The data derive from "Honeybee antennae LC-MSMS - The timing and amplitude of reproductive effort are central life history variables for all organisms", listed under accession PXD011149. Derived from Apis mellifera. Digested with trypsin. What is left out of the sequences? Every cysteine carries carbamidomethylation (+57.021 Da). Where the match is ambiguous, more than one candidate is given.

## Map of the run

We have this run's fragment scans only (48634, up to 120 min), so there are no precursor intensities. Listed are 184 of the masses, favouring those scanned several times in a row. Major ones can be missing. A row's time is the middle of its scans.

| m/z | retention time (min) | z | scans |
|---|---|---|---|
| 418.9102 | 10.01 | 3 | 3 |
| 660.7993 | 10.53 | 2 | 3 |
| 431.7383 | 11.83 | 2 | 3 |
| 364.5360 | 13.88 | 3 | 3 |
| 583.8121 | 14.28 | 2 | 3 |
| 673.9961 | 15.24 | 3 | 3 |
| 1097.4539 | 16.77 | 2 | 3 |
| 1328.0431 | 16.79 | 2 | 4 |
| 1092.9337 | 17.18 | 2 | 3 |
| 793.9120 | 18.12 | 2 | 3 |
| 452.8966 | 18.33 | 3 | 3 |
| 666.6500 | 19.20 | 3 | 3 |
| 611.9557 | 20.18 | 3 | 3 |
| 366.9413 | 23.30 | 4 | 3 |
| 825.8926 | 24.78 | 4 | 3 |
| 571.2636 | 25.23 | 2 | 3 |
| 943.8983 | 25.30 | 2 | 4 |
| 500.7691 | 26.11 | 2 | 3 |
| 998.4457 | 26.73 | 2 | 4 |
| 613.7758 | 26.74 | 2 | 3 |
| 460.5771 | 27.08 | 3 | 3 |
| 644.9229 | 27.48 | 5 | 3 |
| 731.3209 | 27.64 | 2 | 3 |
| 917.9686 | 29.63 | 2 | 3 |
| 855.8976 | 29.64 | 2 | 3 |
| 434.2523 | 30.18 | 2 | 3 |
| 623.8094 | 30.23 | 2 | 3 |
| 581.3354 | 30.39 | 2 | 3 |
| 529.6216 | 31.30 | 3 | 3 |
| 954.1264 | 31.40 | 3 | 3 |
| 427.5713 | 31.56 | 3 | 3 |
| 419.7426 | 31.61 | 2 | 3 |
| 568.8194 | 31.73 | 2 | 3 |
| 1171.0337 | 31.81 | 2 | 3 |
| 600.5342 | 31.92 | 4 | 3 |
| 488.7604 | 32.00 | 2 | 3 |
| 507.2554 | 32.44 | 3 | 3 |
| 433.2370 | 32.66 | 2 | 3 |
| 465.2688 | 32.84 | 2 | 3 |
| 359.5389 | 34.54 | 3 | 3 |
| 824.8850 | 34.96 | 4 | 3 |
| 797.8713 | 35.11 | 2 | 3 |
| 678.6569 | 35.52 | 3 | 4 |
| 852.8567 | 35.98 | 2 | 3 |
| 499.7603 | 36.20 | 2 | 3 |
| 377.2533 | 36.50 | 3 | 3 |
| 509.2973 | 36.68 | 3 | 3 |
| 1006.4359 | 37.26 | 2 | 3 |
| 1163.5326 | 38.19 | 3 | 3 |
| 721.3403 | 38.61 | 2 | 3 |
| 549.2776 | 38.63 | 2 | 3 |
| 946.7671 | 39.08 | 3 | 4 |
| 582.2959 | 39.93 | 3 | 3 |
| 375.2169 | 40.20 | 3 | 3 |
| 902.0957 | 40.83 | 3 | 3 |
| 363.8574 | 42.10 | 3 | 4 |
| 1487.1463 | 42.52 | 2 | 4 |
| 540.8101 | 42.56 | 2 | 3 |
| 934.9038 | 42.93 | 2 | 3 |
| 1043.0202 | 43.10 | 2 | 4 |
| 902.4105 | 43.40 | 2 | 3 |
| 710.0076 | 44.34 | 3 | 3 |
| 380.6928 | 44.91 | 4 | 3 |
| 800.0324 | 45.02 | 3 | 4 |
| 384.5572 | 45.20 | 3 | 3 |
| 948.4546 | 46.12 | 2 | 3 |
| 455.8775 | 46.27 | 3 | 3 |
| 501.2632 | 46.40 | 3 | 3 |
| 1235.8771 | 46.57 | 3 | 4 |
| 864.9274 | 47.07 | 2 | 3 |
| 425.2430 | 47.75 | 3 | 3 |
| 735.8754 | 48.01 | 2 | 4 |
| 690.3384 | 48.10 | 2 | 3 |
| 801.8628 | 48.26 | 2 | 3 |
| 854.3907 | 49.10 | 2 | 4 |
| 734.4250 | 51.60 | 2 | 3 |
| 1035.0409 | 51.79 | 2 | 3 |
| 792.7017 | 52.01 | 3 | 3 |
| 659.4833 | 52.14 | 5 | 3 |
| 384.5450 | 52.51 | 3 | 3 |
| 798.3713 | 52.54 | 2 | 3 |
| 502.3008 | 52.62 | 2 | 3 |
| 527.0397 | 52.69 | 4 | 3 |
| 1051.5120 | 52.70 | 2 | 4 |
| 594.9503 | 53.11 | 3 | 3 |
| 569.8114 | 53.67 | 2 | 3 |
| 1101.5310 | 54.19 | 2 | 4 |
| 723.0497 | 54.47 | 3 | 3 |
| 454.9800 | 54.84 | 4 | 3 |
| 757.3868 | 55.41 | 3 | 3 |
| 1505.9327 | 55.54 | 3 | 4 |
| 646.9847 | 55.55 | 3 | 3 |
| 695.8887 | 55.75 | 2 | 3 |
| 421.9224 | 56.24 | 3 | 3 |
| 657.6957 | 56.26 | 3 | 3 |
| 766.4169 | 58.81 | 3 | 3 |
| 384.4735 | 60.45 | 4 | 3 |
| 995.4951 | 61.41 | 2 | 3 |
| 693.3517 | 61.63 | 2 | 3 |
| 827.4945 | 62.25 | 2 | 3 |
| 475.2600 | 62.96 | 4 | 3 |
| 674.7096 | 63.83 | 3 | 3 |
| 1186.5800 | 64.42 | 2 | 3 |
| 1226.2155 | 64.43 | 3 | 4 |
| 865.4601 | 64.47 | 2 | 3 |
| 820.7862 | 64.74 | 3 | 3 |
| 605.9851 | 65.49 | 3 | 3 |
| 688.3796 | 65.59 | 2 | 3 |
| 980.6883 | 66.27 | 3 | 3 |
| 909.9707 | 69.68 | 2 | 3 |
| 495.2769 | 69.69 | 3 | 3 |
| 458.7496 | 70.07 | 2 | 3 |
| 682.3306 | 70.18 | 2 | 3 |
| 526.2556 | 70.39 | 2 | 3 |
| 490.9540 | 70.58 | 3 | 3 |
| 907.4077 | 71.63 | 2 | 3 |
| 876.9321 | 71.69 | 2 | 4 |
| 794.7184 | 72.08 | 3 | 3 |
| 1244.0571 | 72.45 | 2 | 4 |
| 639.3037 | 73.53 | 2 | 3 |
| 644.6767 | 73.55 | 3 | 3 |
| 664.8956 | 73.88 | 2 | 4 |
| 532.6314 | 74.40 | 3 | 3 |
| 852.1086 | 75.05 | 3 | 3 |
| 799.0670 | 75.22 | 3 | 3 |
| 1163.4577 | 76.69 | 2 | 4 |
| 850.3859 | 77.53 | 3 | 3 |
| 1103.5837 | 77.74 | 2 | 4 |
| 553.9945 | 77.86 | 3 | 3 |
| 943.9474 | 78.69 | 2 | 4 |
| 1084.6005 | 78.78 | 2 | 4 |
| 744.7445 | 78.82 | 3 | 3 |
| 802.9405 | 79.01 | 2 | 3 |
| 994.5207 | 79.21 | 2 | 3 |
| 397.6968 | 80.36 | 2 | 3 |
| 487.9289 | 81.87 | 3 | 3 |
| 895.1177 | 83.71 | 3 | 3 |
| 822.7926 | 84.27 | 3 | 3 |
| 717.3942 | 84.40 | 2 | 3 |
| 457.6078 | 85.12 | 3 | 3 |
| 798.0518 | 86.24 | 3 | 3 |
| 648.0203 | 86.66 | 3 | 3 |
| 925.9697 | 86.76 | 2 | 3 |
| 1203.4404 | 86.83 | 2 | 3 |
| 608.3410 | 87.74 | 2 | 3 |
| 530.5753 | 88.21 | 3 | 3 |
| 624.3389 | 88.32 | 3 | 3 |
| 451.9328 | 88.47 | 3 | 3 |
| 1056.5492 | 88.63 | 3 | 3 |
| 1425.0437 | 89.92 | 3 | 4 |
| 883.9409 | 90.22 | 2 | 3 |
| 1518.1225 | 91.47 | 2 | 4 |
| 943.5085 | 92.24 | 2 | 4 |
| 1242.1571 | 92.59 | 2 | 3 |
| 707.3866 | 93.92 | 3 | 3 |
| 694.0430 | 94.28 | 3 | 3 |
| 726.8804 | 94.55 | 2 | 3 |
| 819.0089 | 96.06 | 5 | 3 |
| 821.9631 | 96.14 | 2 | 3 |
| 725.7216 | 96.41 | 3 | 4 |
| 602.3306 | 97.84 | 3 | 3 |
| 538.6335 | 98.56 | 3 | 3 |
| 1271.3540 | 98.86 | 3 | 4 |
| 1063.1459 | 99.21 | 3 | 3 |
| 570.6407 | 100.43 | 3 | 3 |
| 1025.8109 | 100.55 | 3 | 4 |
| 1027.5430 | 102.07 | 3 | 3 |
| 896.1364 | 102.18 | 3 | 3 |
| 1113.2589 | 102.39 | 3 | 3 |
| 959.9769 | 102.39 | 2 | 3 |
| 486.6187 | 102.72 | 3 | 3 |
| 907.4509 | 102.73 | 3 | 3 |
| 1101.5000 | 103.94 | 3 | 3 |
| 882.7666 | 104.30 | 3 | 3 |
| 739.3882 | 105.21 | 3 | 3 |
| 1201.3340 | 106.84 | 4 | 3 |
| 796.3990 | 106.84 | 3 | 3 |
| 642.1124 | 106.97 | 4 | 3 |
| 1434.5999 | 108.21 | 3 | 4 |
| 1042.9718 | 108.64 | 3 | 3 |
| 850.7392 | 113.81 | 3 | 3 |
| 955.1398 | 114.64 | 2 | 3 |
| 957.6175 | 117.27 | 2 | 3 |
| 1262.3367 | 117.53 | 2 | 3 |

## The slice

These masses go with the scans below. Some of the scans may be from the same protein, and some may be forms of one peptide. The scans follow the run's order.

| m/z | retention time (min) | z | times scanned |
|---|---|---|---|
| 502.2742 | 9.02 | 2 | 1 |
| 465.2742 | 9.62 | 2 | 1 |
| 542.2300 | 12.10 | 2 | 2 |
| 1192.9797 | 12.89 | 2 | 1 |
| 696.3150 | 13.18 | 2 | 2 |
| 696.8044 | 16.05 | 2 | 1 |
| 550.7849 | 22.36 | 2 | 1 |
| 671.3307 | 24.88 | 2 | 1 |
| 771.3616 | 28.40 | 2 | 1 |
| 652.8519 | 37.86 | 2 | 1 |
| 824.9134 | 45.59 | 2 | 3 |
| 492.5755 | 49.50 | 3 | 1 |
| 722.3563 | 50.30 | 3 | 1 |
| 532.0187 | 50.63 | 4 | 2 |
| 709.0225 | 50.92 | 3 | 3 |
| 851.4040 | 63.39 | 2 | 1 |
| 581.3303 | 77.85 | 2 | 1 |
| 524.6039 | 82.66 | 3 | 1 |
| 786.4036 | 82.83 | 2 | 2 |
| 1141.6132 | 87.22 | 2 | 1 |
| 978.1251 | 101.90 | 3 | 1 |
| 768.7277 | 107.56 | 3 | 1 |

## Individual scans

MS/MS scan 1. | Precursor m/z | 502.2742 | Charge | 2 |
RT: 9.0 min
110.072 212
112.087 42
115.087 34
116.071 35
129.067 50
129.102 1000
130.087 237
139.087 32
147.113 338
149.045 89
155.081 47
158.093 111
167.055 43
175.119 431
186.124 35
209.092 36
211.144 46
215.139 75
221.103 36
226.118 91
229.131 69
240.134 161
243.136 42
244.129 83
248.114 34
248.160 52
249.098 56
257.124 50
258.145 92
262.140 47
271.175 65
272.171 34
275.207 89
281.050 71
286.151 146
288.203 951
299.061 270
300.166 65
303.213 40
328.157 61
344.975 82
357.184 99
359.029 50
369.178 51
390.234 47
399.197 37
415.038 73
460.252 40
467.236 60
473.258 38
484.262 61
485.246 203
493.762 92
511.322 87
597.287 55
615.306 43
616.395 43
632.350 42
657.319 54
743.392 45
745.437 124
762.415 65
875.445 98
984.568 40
Suggested sequence: KDQGIDVTK
Certainty: 99%
Source protein: Heat shock protein cognate 5 (408605, A0A7M6ULL9)
Labelled peaks: {"129.102": "y1-H2O", "130.087": "y1-NH3", "147.113": "y1", "226.118": "b2-H2O", "244.129": "b2", "248.160": "y2", "493.762": "parent-NH3^2+", "657.319": "b6", "743.392": "y7-NH3", "875.445": "y8"}

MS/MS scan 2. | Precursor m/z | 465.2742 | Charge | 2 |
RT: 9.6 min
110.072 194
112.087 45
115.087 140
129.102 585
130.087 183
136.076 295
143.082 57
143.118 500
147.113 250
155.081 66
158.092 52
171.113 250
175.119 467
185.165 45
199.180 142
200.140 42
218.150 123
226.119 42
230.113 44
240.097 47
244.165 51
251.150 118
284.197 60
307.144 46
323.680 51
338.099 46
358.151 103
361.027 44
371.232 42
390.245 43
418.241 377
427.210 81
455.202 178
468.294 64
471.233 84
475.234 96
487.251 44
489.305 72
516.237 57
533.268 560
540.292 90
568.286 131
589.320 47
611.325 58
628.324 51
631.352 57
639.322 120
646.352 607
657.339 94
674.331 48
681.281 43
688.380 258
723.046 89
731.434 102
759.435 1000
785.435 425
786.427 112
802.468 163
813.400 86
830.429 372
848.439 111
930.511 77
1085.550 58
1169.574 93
Suggested sequence: AVLIDKDR
Certainty: 98%
Source protein: 3-hydroxyisobutyryl-CoA hydrolase, mitochondrial (412796, A0A7M7GYA0)
Labelled peaks: {"112.087": "Imm-R-NH3", "143.118": "a2", "158.092": "y1-NH3", "171.113": "b2", "175.119": "y1", "284.197": "b3", "323.680": "y5^2+", "418.241": "y3", "516.237": "y4-NH3", "533.268": "y4", "646.352": "y5", "759.435": "y6"}

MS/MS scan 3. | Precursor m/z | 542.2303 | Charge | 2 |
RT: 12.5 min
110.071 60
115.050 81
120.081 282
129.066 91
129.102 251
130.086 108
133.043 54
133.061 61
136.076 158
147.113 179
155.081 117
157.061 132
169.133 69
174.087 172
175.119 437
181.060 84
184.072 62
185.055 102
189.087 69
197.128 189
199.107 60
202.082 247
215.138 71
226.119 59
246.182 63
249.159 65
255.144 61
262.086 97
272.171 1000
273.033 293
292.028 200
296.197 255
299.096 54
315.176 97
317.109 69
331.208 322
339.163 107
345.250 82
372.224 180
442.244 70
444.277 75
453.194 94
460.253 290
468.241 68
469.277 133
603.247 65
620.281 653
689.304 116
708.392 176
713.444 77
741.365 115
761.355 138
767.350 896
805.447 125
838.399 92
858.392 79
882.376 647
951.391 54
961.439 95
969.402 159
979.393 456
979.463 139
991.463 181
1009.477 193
Suggested sequence: NSDFCEGVR
Certainty: 99%
Source protein: 3-hydroxyisobutyryl-CoA hydrolase, mitochondrial (412796, A0A7M7GYA0)
Labelled peaks: {"120.081": "Imm-F", "133.043": "Imm-C(cam)", "174.087": "a2", "175.119": "y1", "184.072": "b2-H2O", "185.055": "b2-NH3", "202.082": "b2", "299.096": "b3-H2O", "317.109": "b3", "331.208": "y3", "442.244": "y4-H2O", "460.253": "y4", "620.281": "y5", "767.350": "y6", "882.376": "y7", "951.391": "y8-H2O", "969.402": "y8"}

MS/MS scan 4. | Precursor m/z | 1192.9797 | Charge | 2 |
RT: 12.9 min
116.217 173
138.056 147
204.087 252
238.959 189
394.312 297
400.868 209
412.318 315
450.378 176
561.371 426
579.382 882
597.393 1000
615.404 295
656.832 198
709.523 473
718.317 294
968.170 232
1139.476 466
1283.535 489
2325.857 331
Suggested sequence: no confident match

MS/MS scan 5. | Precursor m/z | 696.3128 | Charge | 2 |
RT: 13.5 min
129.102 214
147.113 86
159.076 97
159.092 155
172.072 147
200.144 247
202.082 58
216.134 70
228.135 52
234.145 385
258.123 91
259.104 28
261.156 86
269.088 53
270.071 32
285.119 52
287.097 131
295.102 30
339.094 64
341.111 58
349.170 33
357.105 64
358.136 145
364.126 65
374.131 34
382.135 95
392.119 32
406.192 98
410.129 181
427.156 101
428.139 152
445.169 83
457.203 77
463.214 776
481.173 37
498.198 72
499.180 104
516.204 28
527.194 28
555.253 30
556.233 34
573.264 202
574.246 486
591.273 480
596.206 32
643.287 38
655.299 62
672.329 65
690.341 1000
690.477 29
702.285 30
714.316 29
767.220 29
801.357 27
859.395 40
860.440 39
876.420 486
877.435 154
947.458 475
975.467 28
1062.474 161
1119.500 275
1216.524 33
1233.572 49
Suggested sequence: ASNGDAWVQGGDSK
Certainty: 99%
Source protein: Heat shock protein cognate 5 (408605, A0A7M6ULL9)
Labelled peaks: {"129.102": "y1-H2O", "147.113": "y1", "159.076": "b2", "159.092": "Imm-W", "172.072": "NG internal", "202.082": "SN internal", "216.134": "y2-H2O", "228.135": "VQ internal", "234.145": "y2", "258.123": "AW internal", "259.104": "SNG internal", "287.097": "NGD internal", "349.170": "y3", "358.136": "NGDA internal", "374.131": "SNGD internal", "406.192": "y4", "427.156": "b5-H2O", "428.139": "b5-NH3", "445.169": "b5", "463.214": "y5", "498.198": "b6-H2O", "499.180": "b6-NH3", "516.204": "b6", "573.264": "y6-H2O", "574.246": "y6-NH3", "591.273": "y6", "672.329": "y7-H2O", "690.341": "y7", "702.285": "b7", "801.357": "b8", "859.395": "y8-NH3", "876.420": "y8", "947.458": "y9", "1062.474": "y10", "1119.500": "y11", "1216.524": "y12-NH3"}

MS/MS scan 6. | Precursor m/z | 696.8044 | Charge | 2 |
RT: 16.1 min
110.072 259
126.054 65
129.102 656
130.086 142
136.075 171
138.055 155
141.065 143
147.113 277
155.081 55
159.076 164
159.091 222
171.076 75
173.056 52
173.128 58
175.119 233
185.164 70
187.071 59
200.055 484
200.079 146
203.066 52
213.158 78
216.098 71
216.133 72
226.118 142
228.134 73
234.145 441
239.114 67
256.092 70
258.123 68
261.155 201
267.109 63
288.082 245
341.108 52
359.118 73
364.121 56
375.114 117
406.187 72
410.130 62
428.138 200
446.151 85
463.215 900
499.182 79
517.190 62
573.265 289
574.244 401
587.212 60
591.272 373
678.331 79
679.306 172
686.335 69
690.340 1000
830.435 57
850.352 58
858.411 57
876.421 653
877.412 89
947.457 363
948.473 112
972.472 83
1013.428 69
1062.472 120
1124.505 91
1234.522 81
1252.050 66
Compared with scan 5, this peptide measures about 0.98 Da heavier. Recurring here: that scan's b2, y1, y2, y5, y6, y7, y8 and y9. Shifted by that mass: scan 5's b5 to 446.151, b6 to 517.190.
Suggested sequence: ASN[+0.9840]GDAWVQGGDSK
Certainty: 98%
Source protein: Heat shock protein cognate 5 (408605, A0A7M6ULL9)
Labelled peaks: {"129.102": "y1-H2O", "130.086": "y1-NH3", "141.065": "b2-H2O", "147.113": "y1", "159.076": "b2", "159.091": "Imm-W", "173.056": "N[+0.9840]G internal", "187.071": "DA internal", "203.066": "SN[+0.9840] internal", "216.133": "y2-H2O", "228.134": "VQ internal", "234.145": "y2", "256.092": "b3-H2O", "258.123": "AW internal", "288.082": "N[+0.9840]GD internal", "359.118": "N[+0.9840]GDA internal", "375.114": "SN[+0.9840]GD internal", "428.138": "b5-H2O", "446.151": "b5", "463.215": "y5", "499.182": "b6-H2O", "517.190": "b6", "573.265": "y6-H2O", "574.244": "y6-NH3", "591.272": "y6", "690.340": "y7", "858.411": "y8-H2O", "876.421": "y8", "947.457": "y9", "1234.522": "y12"}

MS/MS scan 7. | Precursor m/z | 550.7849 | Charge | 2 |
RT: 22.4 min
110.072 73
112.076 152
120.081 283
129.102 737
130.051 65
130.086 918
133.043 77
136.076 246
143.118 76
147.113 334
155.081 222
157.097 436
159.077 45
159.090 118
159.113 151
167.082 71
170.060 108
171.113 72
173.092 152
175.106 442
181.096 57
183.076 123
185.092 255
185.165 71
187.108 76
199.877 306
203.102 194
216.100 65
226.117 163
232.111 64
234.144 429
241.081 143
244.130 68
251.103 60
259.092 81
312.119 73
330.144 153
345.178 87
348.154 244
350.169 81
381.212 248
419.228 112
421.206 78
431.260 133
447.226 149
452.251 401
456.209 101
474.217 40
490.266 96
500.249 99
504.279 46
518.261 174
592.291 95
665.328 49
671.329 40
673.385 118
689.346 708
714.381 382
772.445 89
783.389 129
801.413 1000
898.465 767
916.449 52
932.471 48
Suggested sequence: TTPSYVAFSK
Certainty: 99%
Source protein: Heat shock protein cognate 5 (408605, A0A7M6ULL9)
Labelled peaks: {"120.081": "Imm-F", "129.102": "y1-H2O", "130.086": "y1-NH3", "136.076": "Imm-Y", "143.118": "VA-CO internal", "147.113": "y1", "171.113": "VA internal", "175.106": "a2", "185.092": "b2-H2O", "203.102": "b2", "234.144": "y2", "251.103": "SY internal", "330.144": "PSY-H2O internal", "348.154": "PSY internal", "350.169": "SYV internal", "381.212": "y3", "421.206": "SYVA internal", "447.226": "PSYV internal", "452.251": "y4", "518.261": "PSYVA internal", "665.328": "PSYVAF internal", "714.381": "y6", "801.413": "y7", "898.465": "y8"}

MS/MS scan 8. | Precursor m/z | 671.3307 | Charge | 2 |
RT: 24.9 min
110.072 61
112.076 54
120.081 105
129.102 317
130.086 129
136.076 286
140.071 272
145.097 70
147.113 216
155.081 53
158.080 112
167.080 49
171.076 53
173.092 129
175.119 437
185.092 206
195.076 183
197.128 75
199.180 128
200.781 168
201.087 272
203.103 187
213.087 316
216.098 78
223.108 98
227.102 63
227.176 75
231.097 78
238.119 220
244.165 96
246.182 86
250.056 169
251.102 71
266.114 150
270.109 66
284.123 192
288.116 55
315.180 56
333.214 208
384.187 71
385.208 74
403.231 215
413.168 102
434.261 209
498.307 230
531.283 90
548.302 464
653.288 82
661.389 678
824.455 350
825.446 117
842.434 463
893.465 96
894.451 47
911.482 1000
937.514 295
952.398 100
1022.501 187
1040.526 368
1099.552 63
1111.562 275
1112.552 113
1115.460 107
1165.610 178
Suggested sequence: ETAESYLNTSVK
Certainty: 99%
Source protein: Heat shock protein cognate 5 (408605, A0A7M6ULL9)
Labelled peaks: {"129.102": "y1-H2O", "130.086": "y1-NH3", "136.076": "Imm-Y", "145.097": "TA-CO internal", "147.113": "y1", "155.081": "TA-H2O internal", "173.092": "TA internal", "201.087": "AE internal", "203.103": "a2", "213.087": "b2-H2O", "216.098": "NT internal", "223.108": "SY-CO internal", "231.097": "b2", "246.182": "y2", "251.102": "SY internal", "284.123": "b3-H2O", "333.214": "y3", "413.168": "b4-H2O", "434.261": "y4", "548.302": "y5", "661.389": "y6", "824.455": "y7", "893.465": "y8-H2O", "894.451": "y8-NH3", "911.482": "y8", "1040.526": "y9", "1111.562": "y10"}

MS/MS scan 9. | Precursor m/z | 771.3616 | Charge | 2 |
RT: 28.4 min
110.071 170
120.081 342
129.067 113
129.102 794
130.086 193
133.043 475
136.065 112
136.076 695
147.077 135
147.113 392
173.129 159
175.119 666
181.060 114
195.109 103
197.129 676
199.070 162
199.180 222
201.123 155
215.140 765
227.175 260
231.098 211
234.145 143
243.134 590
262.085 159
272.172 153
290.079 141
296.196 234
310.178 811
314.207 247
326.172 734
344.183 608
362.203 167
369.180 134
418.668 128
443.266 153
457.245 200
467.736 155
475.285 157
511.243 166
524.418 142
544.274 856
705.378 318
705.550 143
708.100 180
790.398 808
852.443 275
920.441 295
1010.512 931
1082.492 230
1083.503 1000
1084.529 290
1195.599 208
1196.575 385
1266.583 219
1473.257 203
Suggested sequence: IECEGTFTELQSK
Certainty: 99%
Source protein: Multidrug resistance-associated protein 4 (413959, A0A7M7GY61)
Labelled peaks: {"120.081": "Imm-F", "129.102": "y1-H2O", "130.086": "y1-NH3", "133.043": "Imm-C(cam)", "147.113": "y1", "215.140": "a2", "234.145": "y2", "243.134": "b2", "344.183": "y6-H2O^2+", "362.203": "y3", "475.285": "y4", "705.378": "y6", "852.443": "y7", "1010.512": "y9"}

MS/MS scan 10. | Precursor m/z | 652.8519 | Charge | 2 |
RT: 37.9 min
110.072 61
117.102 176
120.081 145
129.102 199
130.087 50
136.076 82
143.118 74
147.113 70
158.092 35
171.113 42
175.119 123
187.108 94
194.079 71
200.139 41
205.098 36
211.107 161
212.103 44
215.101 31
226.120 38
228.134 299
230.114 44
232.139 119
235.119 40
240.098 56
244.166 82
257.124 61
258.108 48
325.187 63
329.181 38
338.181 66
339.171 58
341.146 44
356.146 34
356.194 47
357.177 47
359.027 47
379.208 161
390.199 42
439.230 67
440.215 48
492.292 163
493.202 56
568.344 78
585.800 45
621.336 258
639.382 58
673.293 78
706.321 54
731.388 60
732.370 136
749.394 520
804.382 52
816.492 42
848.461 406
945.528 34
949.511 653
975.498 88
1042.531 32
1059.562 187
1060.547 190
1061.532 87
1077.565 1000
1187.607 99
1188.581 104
Suggested sequence: VQQTVQEIFGR
Certainty: 99%
Source protein: Heat shock protein cognate 5 (408605, A0A7M6ULL9)
Labelled peaks: {"120.081": "Imm-F", "158.092": "y1-NH3", "175.119": "y1", "200.139": "a2", "205.098": "FG internal", "211.107": "b2-NH3", "212.103": "QT-H2O internal", "228.134": "b2", "230.114": "QT internal", "232.139": "y2", "240.098": "QE-H2O internal", "257.124": "QQ internal", "258.108": "QE internal", "329.181": "QTV internal", "338.181": "b3-H2O", "356.194": "b3", "357.177": "VQE internal", "379.208": "y3", "390.199": "EIF internal", "439.230": "b4-H2O", "440.215": "b4-NH3", "492.292": "y4", "621.336": "y5", "731.388": "y6-H2O", "732.370": "y6-NH3", "749.394": "y6", "848.461": "y7", "949.511": "y8", "1059.562": "y9-H2O", "1060.547": "y9-NH3", "1077.565": "y9", "1187.607": "y10-H2O"}

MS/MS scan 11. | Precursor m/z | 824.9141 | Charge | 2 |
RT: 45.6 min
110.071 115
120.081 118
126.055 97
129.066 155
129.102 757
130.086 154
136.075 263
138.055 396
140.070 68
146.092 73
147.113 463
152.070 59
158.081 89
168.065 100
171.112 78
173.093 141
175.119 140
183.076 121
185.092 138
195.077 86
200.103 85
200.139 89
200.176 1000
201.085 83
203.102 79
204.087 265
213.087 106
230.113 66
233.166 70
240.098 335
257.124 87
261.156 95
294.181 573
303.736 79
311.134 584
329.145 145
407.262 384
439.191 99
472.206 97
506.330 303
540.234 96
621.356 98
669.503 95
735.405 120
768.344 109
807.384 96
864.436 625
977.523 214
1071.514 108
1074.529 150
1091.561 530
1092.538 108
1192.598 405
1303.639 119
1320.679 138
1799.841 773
Suggested sequence: EAQQTNIENDVLFK
Certainty: 99%
Source protein: 3-hydroxyisobutyryl-CoA hydrolase, mitochondrial (412796, A0A7M7GYA0)
Labelled peaks: {"120.081": "Imm-F", "129.102": "y1-H2O", "130.086": "y1-NH3", "147.113": "y1", "173.093": "a2", "183.076": "b2-H2O", "200.103": "AQ internal", "201.085": "b2", "230.113": "QT internal", "257.124": "QQ internal", "261.156": "LF internal", "294.181": "y2", "311.134": "b3-H2O", "329.145": "b3", "407.262": "y3", "439.191": "b4-H2O", "506.330": "y4", "540.234": "b5-H2O", "621.356": "y5", "735.405": "y6", "768.344": "b7-NH3", "864.436": "y7", "977.523": "y8", "1074.529": "y9-NH3", "1091.561": "y9", "1192.598": "y10", "1303.639": "y11-NH3", "1320.679": "y11"}

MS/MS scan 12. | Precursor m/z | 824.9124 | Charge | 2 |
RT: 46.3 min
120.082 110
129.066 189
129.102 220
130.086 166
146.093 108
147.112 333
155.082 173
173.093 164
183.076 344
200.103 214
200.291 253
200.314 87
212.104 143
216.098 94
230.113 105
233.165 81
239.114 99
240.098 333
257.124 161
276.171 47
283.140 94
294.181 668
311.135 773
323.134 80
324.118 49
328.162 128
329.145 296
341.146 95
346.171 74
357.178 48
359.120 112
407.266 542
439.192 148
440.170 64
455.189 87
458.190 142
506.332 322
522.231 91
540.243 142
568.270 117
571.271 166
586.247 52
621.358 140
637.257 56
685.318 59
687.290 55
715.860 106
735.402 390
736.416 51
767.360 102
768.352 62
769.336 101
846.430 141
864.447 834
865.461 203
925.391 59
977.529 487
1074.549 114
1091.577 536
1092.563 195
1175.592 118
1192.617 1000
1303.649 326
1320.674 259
The same precursor as scan 11. The peaks in common include that scan's y4, y5, y6, y7, y8, y9, y10 and y11.
Suggested sequence: EAQQTNIENDVLFK
Certainty: 99%
Source protein: 3-hydroxyisobutyryl-CoA hydrolase, mitochondrial (412796, A0A7M7GYA0)
Labelled peaks: {"120.082": "Imm-F", "129.102": "y1-H2O", "130.086": "y1-NH3", "147.112": "y1", "173.093": "a2", "183.076": "b2-H2O", "200.103": "AQ internal", "212.104": "QT-H2O internal", "216.098": "TN internal", "230.113": "QT internal", "257.124": "QQ internal", "276.171": "y2-H2O", "294.181": "y2", "311.135": "b3-H2O", "328.162": "AQQ internal", "329.145": "b3", "357.178": "NIE internal", "359.120": "END internal", "407.266": "y3", "439.192": "b4-H2O", "458.190": "ENDV internal", "506.332": "y4", "540.243": "b5-H2O", "621.358": "y5", "715.860": "y12-H2O^2+", "735.402": "y6", "767.360": "b7-H2O", "768.352": "b7-NH3", "846.430": "y7-H2O", "864.447": "y7", "977.529": "y8", "1074.549": "y9-NH3", "1091.577": "y9", "1175.592": "y10-NH3", "1192.617": "y10", "1303.649": "y11-NH3", "1320.674": "y11"}

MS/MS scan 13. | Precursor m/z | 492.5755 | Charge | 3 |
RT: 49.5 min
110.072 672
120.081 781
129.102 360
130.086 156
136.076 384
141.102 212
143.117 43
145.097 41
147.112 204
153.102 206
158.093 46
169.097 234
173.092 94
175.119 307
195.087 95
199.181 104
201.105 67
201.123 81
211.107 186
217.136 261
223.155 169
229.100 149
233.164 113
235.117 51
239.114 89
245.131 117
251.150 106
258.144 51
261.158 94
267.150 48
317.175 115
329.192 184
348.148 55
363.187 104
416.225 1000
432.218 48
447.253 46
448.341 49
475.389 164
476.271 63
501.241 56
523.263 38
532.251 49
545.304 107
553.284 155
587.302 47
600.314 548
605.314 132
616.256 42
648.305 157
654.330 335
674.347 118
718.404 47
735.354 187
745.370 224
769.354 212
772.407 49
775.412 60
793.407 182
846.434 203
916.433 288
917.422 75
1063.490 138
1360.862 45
Suggested sequence: APMLFFDTHPSGR
Certainty: 99%
Source protein: Multidrug resistance-associated protein 4 (413959, A0A7M7GY61)
Labelled peaks: {"110.072": "Imm-H", "120.081": "Imm-F", "141.102": "a2", "158.093": "y1-NH3", "169.097": "b2", "175.119": "y1", "201.105": "PM-CO internal", "217.136": "ML-CO internal", "229.100": "PM internal", "233.164": "LF-CO internal", "239.114": "TH internal", "245.131": "ML internal", "261.158": "LF internal", "416.225": "y4", "532.251": "y9^2+", "553.284": "y5", "654.330": "y6", "769.354": "y7", "916.433": "y8", "1063.490": "y9"}
Likely interfering peptide: HPMSYLPFGDGPR, charge 3, m/z 491.90; its peaks: b2 235.117, y3 329.192, y5 501.241, b5 616.256, y6 648.305

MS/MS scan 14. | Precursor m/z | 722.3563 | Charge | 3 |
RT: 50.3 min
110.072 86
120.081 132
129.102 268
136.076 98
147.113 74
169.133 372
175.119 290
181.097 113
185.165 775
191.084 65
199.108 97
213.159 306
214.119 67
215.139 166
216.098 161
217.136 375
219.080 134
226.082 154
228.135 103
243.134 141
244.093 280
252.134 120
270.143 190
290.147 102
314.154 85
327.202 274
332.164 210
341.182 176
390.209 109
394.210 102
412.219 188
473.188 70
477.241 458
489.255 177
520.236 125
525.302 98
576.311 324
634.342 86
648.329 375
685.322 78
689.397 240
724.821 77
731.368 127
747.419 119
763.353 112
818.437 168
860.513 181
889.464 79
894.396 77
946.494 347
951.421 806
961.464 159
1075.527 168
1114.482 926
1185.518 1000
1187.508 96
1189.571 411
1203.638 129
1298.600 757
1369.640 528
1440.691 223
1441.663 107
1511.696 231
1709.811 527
Suggested sequence: VINEPTAAALAYGMDKTEDR
Certainty: 99%
Source protein: Heat shock protein cognate 5 (408605, A0A7M6ULL9)
Labelled peaks: {"136.076": "Imm-Y", "175.119": "y1", "181.097": "PT-H2O internal", "185.165": "a2", "199.108": "PT internal", "213.159": "b2", "214.119": "AAA internal", "216.098": "NE-CO internal", "226.082": "NE-H2O internal", "228.135": "IN internal", "244.093": "NE internal", "252.134": "PTA-H2O internal", "270.143": "PTA internal", "290.147": "y2", "327.202": "b3", "341.182": "PTAA internal", "412.219": "PTAAA internal", "520.236": "y4", "525.302": "PTAAAL internal", "648.329": "y5", "685.322": "y12^2+", "763.353": "y6", "894.396": "y7", "951.421": "y8", "1114.482": "y9", "1185.518": "y10", "1298.600": "y11", "1369.640": "y12", "1709.811": "y16"}

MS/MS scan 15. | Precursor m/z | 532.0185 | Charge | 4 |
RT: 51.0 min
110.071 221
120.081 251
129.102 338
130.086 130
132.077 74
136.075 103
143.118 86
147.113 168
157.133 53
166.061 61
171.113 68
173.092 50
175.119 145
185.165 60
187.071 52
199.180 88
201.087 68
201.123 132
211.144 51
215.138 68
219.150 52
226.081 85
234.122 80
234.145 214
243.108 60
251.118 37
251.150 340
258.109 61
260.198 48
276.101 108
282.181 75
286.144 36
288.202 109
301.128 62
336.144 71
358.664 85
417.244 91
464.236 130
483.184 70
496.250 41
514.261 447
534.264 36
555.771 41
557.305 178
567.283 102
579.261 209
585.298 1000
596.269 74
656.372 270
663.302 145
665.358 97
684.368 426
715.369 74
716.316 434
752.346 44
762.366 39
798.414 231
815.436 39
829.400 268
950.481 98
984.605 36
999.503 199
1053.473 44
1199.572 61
Suggested sequence: ERVEAVNQAEGIIHDTESK
Certainty: 99%
Source protein: Heat shock protein cognate 5 (408605, A0A7M6ULL9)
Labelled peaks: {"110.071": "Imm-H", "129.102": "y1-H2O", "130.086": "y1-NH3", "143.118": "AV-CO internal", "147.113": "y1", "171.113": "AV internal", "173.092": "y3-H2O^2+", "187.071": "EG internal", "201.087": "EA internal", "234.145": "y2", "243.108": "NQ internal", "251.150": "IH internal", "258.109": "AEG internal", "358.664": "y6^2+", "464.236": "y4", "483.184": "HDTE internal", "496.250": "b4-H2O", "514.261": "b4", "555.771": "y10-H2O^2+", "557.305": "a5", "567.283": "b5-H2O", "579.261": "y5", "585.298": "b5", "656.372": "a6", "684.368": "b6", "716.316": "y6", "762.366": "y14-NH3^2+", "798.414": "b7", "829.400": "y7", "999.503": "y9", "1199.572": "y11"}

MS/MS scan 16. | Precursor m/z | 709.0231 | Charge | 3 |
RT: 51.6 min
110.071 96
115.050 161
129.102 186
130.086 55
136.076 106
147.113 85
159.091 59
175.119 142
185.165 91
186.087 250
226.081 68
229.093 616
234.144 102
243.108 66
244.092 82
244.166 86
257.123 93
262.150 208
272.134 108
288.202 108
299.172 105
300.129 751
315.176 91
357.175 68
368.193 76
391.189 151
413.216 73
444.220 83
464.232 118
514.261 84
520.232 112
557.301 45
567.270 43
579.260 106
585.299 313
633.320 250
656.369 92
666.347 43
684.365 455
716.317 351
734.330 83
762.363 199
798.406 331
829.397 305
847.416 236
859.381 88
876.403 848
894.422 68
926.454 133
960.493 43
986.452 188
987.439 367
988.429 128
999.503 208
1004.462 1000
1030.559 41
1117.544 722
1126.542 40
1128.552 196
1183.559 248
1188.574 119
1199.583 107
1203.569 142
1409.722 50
Same neutral mass as scan 15, at another charge. Recurring here: that scan's y1, y2, y4, y5, y6, y7, y9 and y11.
Suggested sequence: ERVEAVNQAEGIIHDTESK
Certainty: 99%
Source protein: Heat shock protein cognate 5 (408605, A0A7M6ULL9)
Labelled peaks: {"110.071": "Imm-H", "129.102": "y1-H2O", "130.086": "y1-NH3", "147.113": "y1", "234.144": "y2", "368.193": "b3-NH3", "391.189": "b7-NH3^2+", "464.232": "y4", "514.261": "b4", "557.301": "a5", "579.260": "y5", "585.299": "b5", "656.369": "a6", "666.347": "b6-H2O", "684.365": "b6", "716.317": "y6", "762.363": "y14-NH3^2+", "798.406": "b7", "829.397": "y7", "926.454": "b8", "999.503": "y9", "1126.542": "b10", "1128.552": "y10", "1183.559": "b11", "1199.583": "y11", "1409.722": "b13"}

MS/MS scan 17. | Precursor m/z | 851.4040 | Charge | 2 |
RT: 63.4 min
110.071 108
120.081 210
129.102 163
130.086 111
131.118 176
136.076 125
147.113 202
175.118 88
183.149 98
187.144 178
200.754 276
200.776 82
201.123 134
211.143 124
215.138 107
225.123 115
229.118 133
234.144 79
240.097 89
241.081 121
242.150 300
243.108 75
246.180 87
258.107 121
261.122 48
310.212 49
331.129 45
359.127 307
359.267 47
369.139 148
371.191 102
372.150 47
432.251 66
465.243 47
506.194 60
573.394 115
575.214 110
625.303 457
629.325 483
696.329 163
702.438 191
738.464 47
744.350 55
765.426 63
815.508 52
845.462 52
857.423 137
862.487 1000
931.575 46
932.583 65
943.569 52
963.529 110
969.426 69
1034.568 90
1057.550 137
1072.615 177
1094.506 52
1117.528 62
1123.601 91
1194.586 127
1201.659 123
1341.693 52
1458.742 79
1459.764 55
Suggested sequence: TLNQEFCLAPYMSK
Certainty: 90%
Source protein: 3-hydroxyisobutyryl-CoA hydrolase, mitochondrial (412796, A0A7M7GYA0)
Labelled peaks: {"120.081": "Imm-F", "129.102": "y1-H2O", "130.086": "y1-NH3", "136.076": "Imm-Y", "147.113": "y1", "187.144": "a2", "215.138": "b2", "234.144": "y2", "625.303": "y5", "696.329": "y6", "744.350": "y12^2+"}

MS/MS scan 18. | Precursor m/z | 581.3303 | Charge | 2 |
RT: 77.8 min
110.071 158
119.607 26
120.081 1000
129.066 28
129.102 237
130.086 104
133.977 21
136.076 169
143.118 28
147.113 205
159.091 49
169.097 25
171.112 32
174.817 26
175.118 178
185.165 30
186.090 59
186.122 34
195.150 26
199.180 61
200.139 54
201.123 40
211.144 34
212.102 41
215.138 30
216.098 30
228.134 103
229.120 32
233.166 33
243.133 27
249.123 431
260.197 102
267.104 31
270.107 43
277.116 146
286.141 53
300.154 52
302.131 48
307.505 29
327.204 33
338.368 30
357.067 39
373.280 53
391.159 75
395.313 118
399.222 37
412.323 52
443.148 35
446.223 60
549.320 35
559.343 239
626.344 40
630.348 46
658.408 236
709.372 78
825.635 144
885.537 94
Suggested sequence: FENLVADLIK
Certainty: 99%
Source protein: Heat shock protein cognate 5 (408605, A0A7M6ULL9)
Labelled peaks: {"120.081": "Imm-F", "129.102": "y1-H2O", "130.086": "y1-NH3", "143.118": "VA-CO internal", "147.113": "y1", "171.112": "VA internal", "200.139": "NL-CO internal", "228.134": "NL internal", "249.123": "a2", "260.197": "y2", "277.116": "b2", "286.141": "VAD internal", "300.154": "ADL internal", "327.204": "NLV internal", "373.280": "y3", "391.159": "b3", "399.222": "LVAD internal", "559.343": "y5", "658.408": "y6", "885.537": "y8"}

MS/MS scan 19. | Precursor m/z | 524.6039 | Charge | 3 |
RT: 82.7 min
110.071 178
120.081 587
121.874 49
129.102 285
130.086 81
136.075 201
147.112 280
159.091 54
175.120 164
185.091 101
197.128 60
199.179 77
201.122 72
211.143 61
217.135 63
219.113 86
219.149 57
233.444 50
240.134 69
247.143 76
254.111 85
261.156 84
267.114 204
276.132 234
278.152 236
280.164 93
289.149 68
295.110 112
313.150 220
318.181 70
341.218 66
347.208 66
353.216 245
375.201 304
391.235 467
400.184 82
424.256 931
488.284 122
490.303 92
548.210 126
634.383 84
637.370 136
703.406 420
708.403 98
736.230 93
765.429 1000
Suggested sequence: MYSPSQIGAFVLMK
Certainty: 99%
Source protein: Heat shock protein cognate 5 (408605, A0A7M6ULL9)
Labelled peaks: {"120.081": "Imm-F", "129.102": "y1-H2O", "130.086": "y1-NH3", "136.075": "Imm-Y", "147.112": "y1", "185.091": "SP internal", "219.113": "AF internal", "219.149": "FV-CO internal", "247.143": "FV internal", "267.114": "a2", "276.132": "GAF internal", "278.152": "y2", "295.110": "b2", "313.150": "PSQ internal", "318.181": "AFV internal", "375.201": "GAFV internal", "391.235": "y3", "400.184": "SPSQ internal", "490.303": "y4", "548.210": "b5-H2O", "637.370": "y5", "708.403": "y6", "765.429": "y7"}

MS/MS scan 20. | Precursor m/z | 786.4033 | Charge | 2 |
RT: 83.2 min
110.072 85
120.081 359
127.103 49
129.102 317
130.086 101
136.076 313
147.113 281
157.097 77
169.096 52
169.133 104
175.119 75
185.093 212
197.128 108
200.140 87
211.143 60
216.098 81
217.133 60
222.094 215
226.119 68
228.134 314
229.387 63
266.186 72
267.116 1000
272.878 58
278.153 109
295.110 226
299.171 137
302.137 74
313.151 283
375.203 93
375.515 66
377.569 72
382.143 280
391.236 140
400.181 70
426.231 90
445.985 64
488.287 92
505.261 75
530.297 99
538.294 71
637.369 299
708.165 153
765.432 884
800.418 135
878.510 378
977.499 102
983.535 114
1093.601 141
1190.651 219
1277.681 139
The same neutral mass as scan 19, at another charge. Shared peaks include scan 19's b2, y1, y2, y3, y5 and y7.
Suggested sequence: MYSPSQIGAFVLMK
Certainty: 99%
Source protein: Heat shock protein cognate 5 (408605, A0A7M6ULL9)
Labelled peaks: {"120.081": "Imm-F", "129.102": "y1-H2O", "130.086": "y1-NH3", "136.076": "Imm-Y", "147.113": "y1", "157.097": "SP-CO internal", "185.093": "SP internal", "216.098": "SQ internal", "267.116": "a2", "278.153": "y2", "295.110": "b2", "299.171": "QIG internal", "313.151": "PSQ internal", "375.203": "GAFV internal", "382.143": "b3", "391.236": "y3", "400.181": "SPSQ internal", "426.231": "PSQI internal", "538.294": "y10-H2O^2+", "637.369": "y5", "765.432": "y7", "878.510": "y8", "1093.601": "y10", "1190.651": "y11", "1277.681": "y12"}

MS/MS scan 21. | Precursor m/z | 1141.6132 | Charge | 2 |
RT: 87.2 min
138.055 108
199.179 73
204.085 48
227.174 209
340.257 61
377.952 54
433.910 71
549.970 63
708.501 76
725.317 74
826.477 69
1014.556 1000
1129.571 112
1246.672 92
Suggested sequence: ILLLDEATANVDPTTDALIQR
Certainty: 60%
Source protein: Multidrug resistance-associated protein 4 (413959, A0A7M7GY61), if the peptide is right
Labelled peaks: {"199.179": "a2", "227.174": "b2", "340.257": "b3", "1014.556": "y9", "1129.571": "y10"}

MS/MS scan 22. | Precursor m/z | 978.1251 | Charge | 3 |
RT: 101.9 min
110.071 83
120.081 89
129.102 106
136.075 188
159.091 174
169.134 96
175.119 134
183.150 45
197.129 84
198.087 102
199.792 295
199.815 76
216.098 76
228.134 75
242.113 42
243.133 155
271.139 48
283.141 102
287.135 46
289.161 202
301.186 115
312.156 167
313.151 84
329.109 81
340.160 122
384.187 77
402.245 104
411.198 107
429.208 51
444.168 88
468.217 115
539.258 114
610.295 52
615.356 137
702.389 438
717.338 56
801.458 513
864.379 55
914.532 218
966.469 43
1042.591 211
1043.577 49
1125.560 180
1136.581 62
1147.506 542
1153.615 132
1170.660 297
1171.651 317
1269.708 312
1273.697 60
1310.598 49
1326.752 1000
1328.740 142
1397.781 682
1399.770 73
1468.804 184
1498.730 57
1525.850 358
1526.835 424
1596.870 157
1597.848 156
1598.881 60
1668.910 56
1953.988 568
Suggested sequence: SPYLLQHATNPVDWYPWCDEALEK
Certainty: 60%
Source protein: Spermatogenesis-associated protein 20 (409622, A0A7M7MQM3), if the peptide is right
Labelled peaks: {"110.071": "Imm-H", "129.102": "y1-H2O", "136.075": "Imm-Y", "159.091": "Imm-W", "702.389": "b6", "864.379": "y7", "1125.560": "b10", "1147.506": "y9", "1310.598": "y10"}

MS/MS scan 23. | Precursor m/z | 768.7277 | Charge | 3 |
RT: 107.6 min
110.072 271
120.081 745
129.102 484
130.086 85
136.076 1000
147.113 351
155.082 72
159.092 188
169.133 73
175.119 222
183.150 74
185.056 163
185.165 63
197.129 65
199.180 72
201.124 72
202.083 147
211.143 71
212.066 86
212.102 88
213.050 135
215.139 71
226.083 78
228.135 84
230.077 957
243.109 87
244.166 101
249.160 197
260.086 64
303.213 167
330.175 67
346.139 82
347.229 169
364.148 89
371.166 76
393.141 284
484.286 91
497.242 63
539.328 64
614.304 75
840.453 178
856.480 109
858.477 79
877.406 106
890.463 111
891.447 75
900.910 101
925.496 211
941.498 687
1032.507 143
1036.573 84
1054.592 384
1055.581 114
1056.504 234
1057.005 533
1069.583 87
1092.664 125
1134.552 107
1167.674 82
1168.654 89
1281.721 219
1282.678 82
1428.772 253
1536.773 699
Suggested sequence: DNYINQQFNLLTNELHSIK
Certainty: 99%
Source protein: 3-hydroxyisobutyryl-CoA hydrolase, mitochondrial (412796, A0A7M7GYA0)
Labelled peaks: {"110.072": "Imm-H", "120.081": "Imm-F", "129.102": "y1-H2O", "130.086": "y1-NH3", "136.076": "Imm-Y", "147.113": "y1", "197.129": "LT-H2O internal", "201.124": "SI internal", "202.083": "a2", "212.066": "b2-H2O", "213.050": "b2-NH3", "215.139": "LT internal", "228.135": "IN internal", "230.077": "b2", "243.109": "NQ internal", "347.229": "y3", "371.166": "NQQ internal", "393.141": "b3", "484.286": "y4", "840.453": "y7", "891.447": "y15-NH3^2+", "941.498": "y8", "1036.573": "y9-H2O", "1054.592": "y9", "1167.674": "y10", "1281.721": "y11", "1428.772": "y12"}

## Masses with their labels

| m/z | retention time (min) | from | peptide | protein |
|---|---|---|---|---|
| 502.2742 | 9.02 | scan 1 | KDQGIDVTK | Heat shock protein cognate 5 (A0A7M6ULL9) |
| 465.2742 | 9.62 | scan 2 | AVLIDKDR | 3-hydroxyisobutyryl-CoA hydrolase, mitochondrial (A0A7M7GYA0) |
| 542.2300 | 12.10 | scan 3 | NSDFCEGVR | 3-hydroxyisobutyryl-CoA hydrolase, mitochondrial (A0A7M7GYA0) |
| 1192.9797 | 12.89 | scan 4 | unknown | - |
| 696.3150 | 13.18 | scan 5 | ASNGDAWVQGGDSK | Heat shock protein cognate 5 (A0A7M6ULL9) |
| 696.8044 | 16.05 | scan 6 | ASN[+0.9840]GDAWVQGGDSK | Heat shock protein cognate 5 (A0A7M6ULL9) |
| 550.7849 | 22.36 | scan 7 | TTPSYVAFSK | Heat shock protein cognate 5 (A0A7M6ULL9) |
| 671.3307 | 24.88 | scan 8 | ETAESYLNTSVK | Heat shock protein cognate 5 (A0A7M6ULL9) |
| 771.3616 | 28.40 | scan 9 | IECEGTFTELQSK | Multidrug resistance-associated protein 4 (A0A7M7GY61) |
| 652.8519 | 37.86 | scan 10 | VQQTVQEIFGR | Heat shock protein cognate 5 (A0A7M6ULL9) |
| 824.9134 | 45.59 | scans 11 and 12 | EAQQTNIENDVLFK | 3-hydroxyisobutyryl-CoA hydrolase, mitochondrial (A0A7M7GYA0) |
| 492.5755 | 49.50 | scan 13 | APMLFFDTHPSGR | Multidrug resistance-associated protein 4 (A0A7M7GY61) |
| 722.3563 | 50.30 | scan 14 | VINEPTAAALAYGMDKTEDR | Heat shock protein cognate 5 (A0A7M6ULL9) |
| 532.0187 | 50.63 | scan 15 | ERVEAVNQAEGIIHDTESK | Heat shock protein cognate 5 (A0A7M6ULL9) |
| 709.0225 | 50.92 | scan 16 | ERVEAVNQAEGIIHDTESK | Heat shock protein cognate 5 (A0A7M6ULL9) |
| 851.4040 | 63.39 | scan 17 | TLNQEFCLAPYMSK | 3-hydroxyisobutyryl-CoA hydrolase, mitochondrial (A0A7M7GYA0) |
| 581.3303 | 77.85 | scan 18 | FENLVADLIK | Heat shock protein cognate 5 (A0A7M6ULL9) |
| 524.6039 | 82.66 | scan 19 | MYSPSQIGAFVLMK | Heat shock protein cognate 5 (A0A7M6ULL9) |
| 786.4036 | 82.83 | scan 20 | MYSPSQIGAFVLMK | Heat shock protein cognate 5 (A0A7M6ULL9) |
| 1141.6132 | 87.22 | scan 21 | ILLLDEATANVDPTTDALIQR (uncertain) | Multidrug resistance-associated protein 4 (A0A7M7GY61), if the peptide is right |
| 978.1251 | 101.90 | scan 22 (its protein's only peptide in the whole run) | SPYLLQHATNPVDWYPWCDEALEK (uncertain) | Spermatogenesis-associated protein 20 (A0A7M7MQM3), if the peptide is right (rests on one peptide) |
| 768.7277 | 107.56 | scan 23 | DNYINQQFNLLTNELHSIK | 3-hydroxyisobutyryl-CoA hydrolase, mitochondrial (A0A7M7GYA0) |

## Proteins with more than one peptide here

- Scans 1, 5, 6, 7, 8, 10, 14, 15, 16, 18, 19 and 20: 9 peptides of Heat shock protein cognate 5 (408605, A0A7M6ULL9). These scans cover residues 91-100, 152-179, 182-193, 225-244, 298-306, 357-366, 401-411 and 583-601 of its 687 residues.
- Scans 2, 3, 11, 12, 17 and 23: 5 peptides of 3-hydroxyisobutyryl-CoA hydrolase, mitochondrial (412796, A0A7M7GYA0). These scans cover residues 77-90, 297-310, 383-399 and 413-431 of its 440 residues.
- Scans 9 and 13: 2 peptides of Multidrug resistance-associated protein 4 (413959, A0A7M7GY61). These scans cover residues 610-622 and 852-864 of its 1356 residues. Scan 21 may belong here too.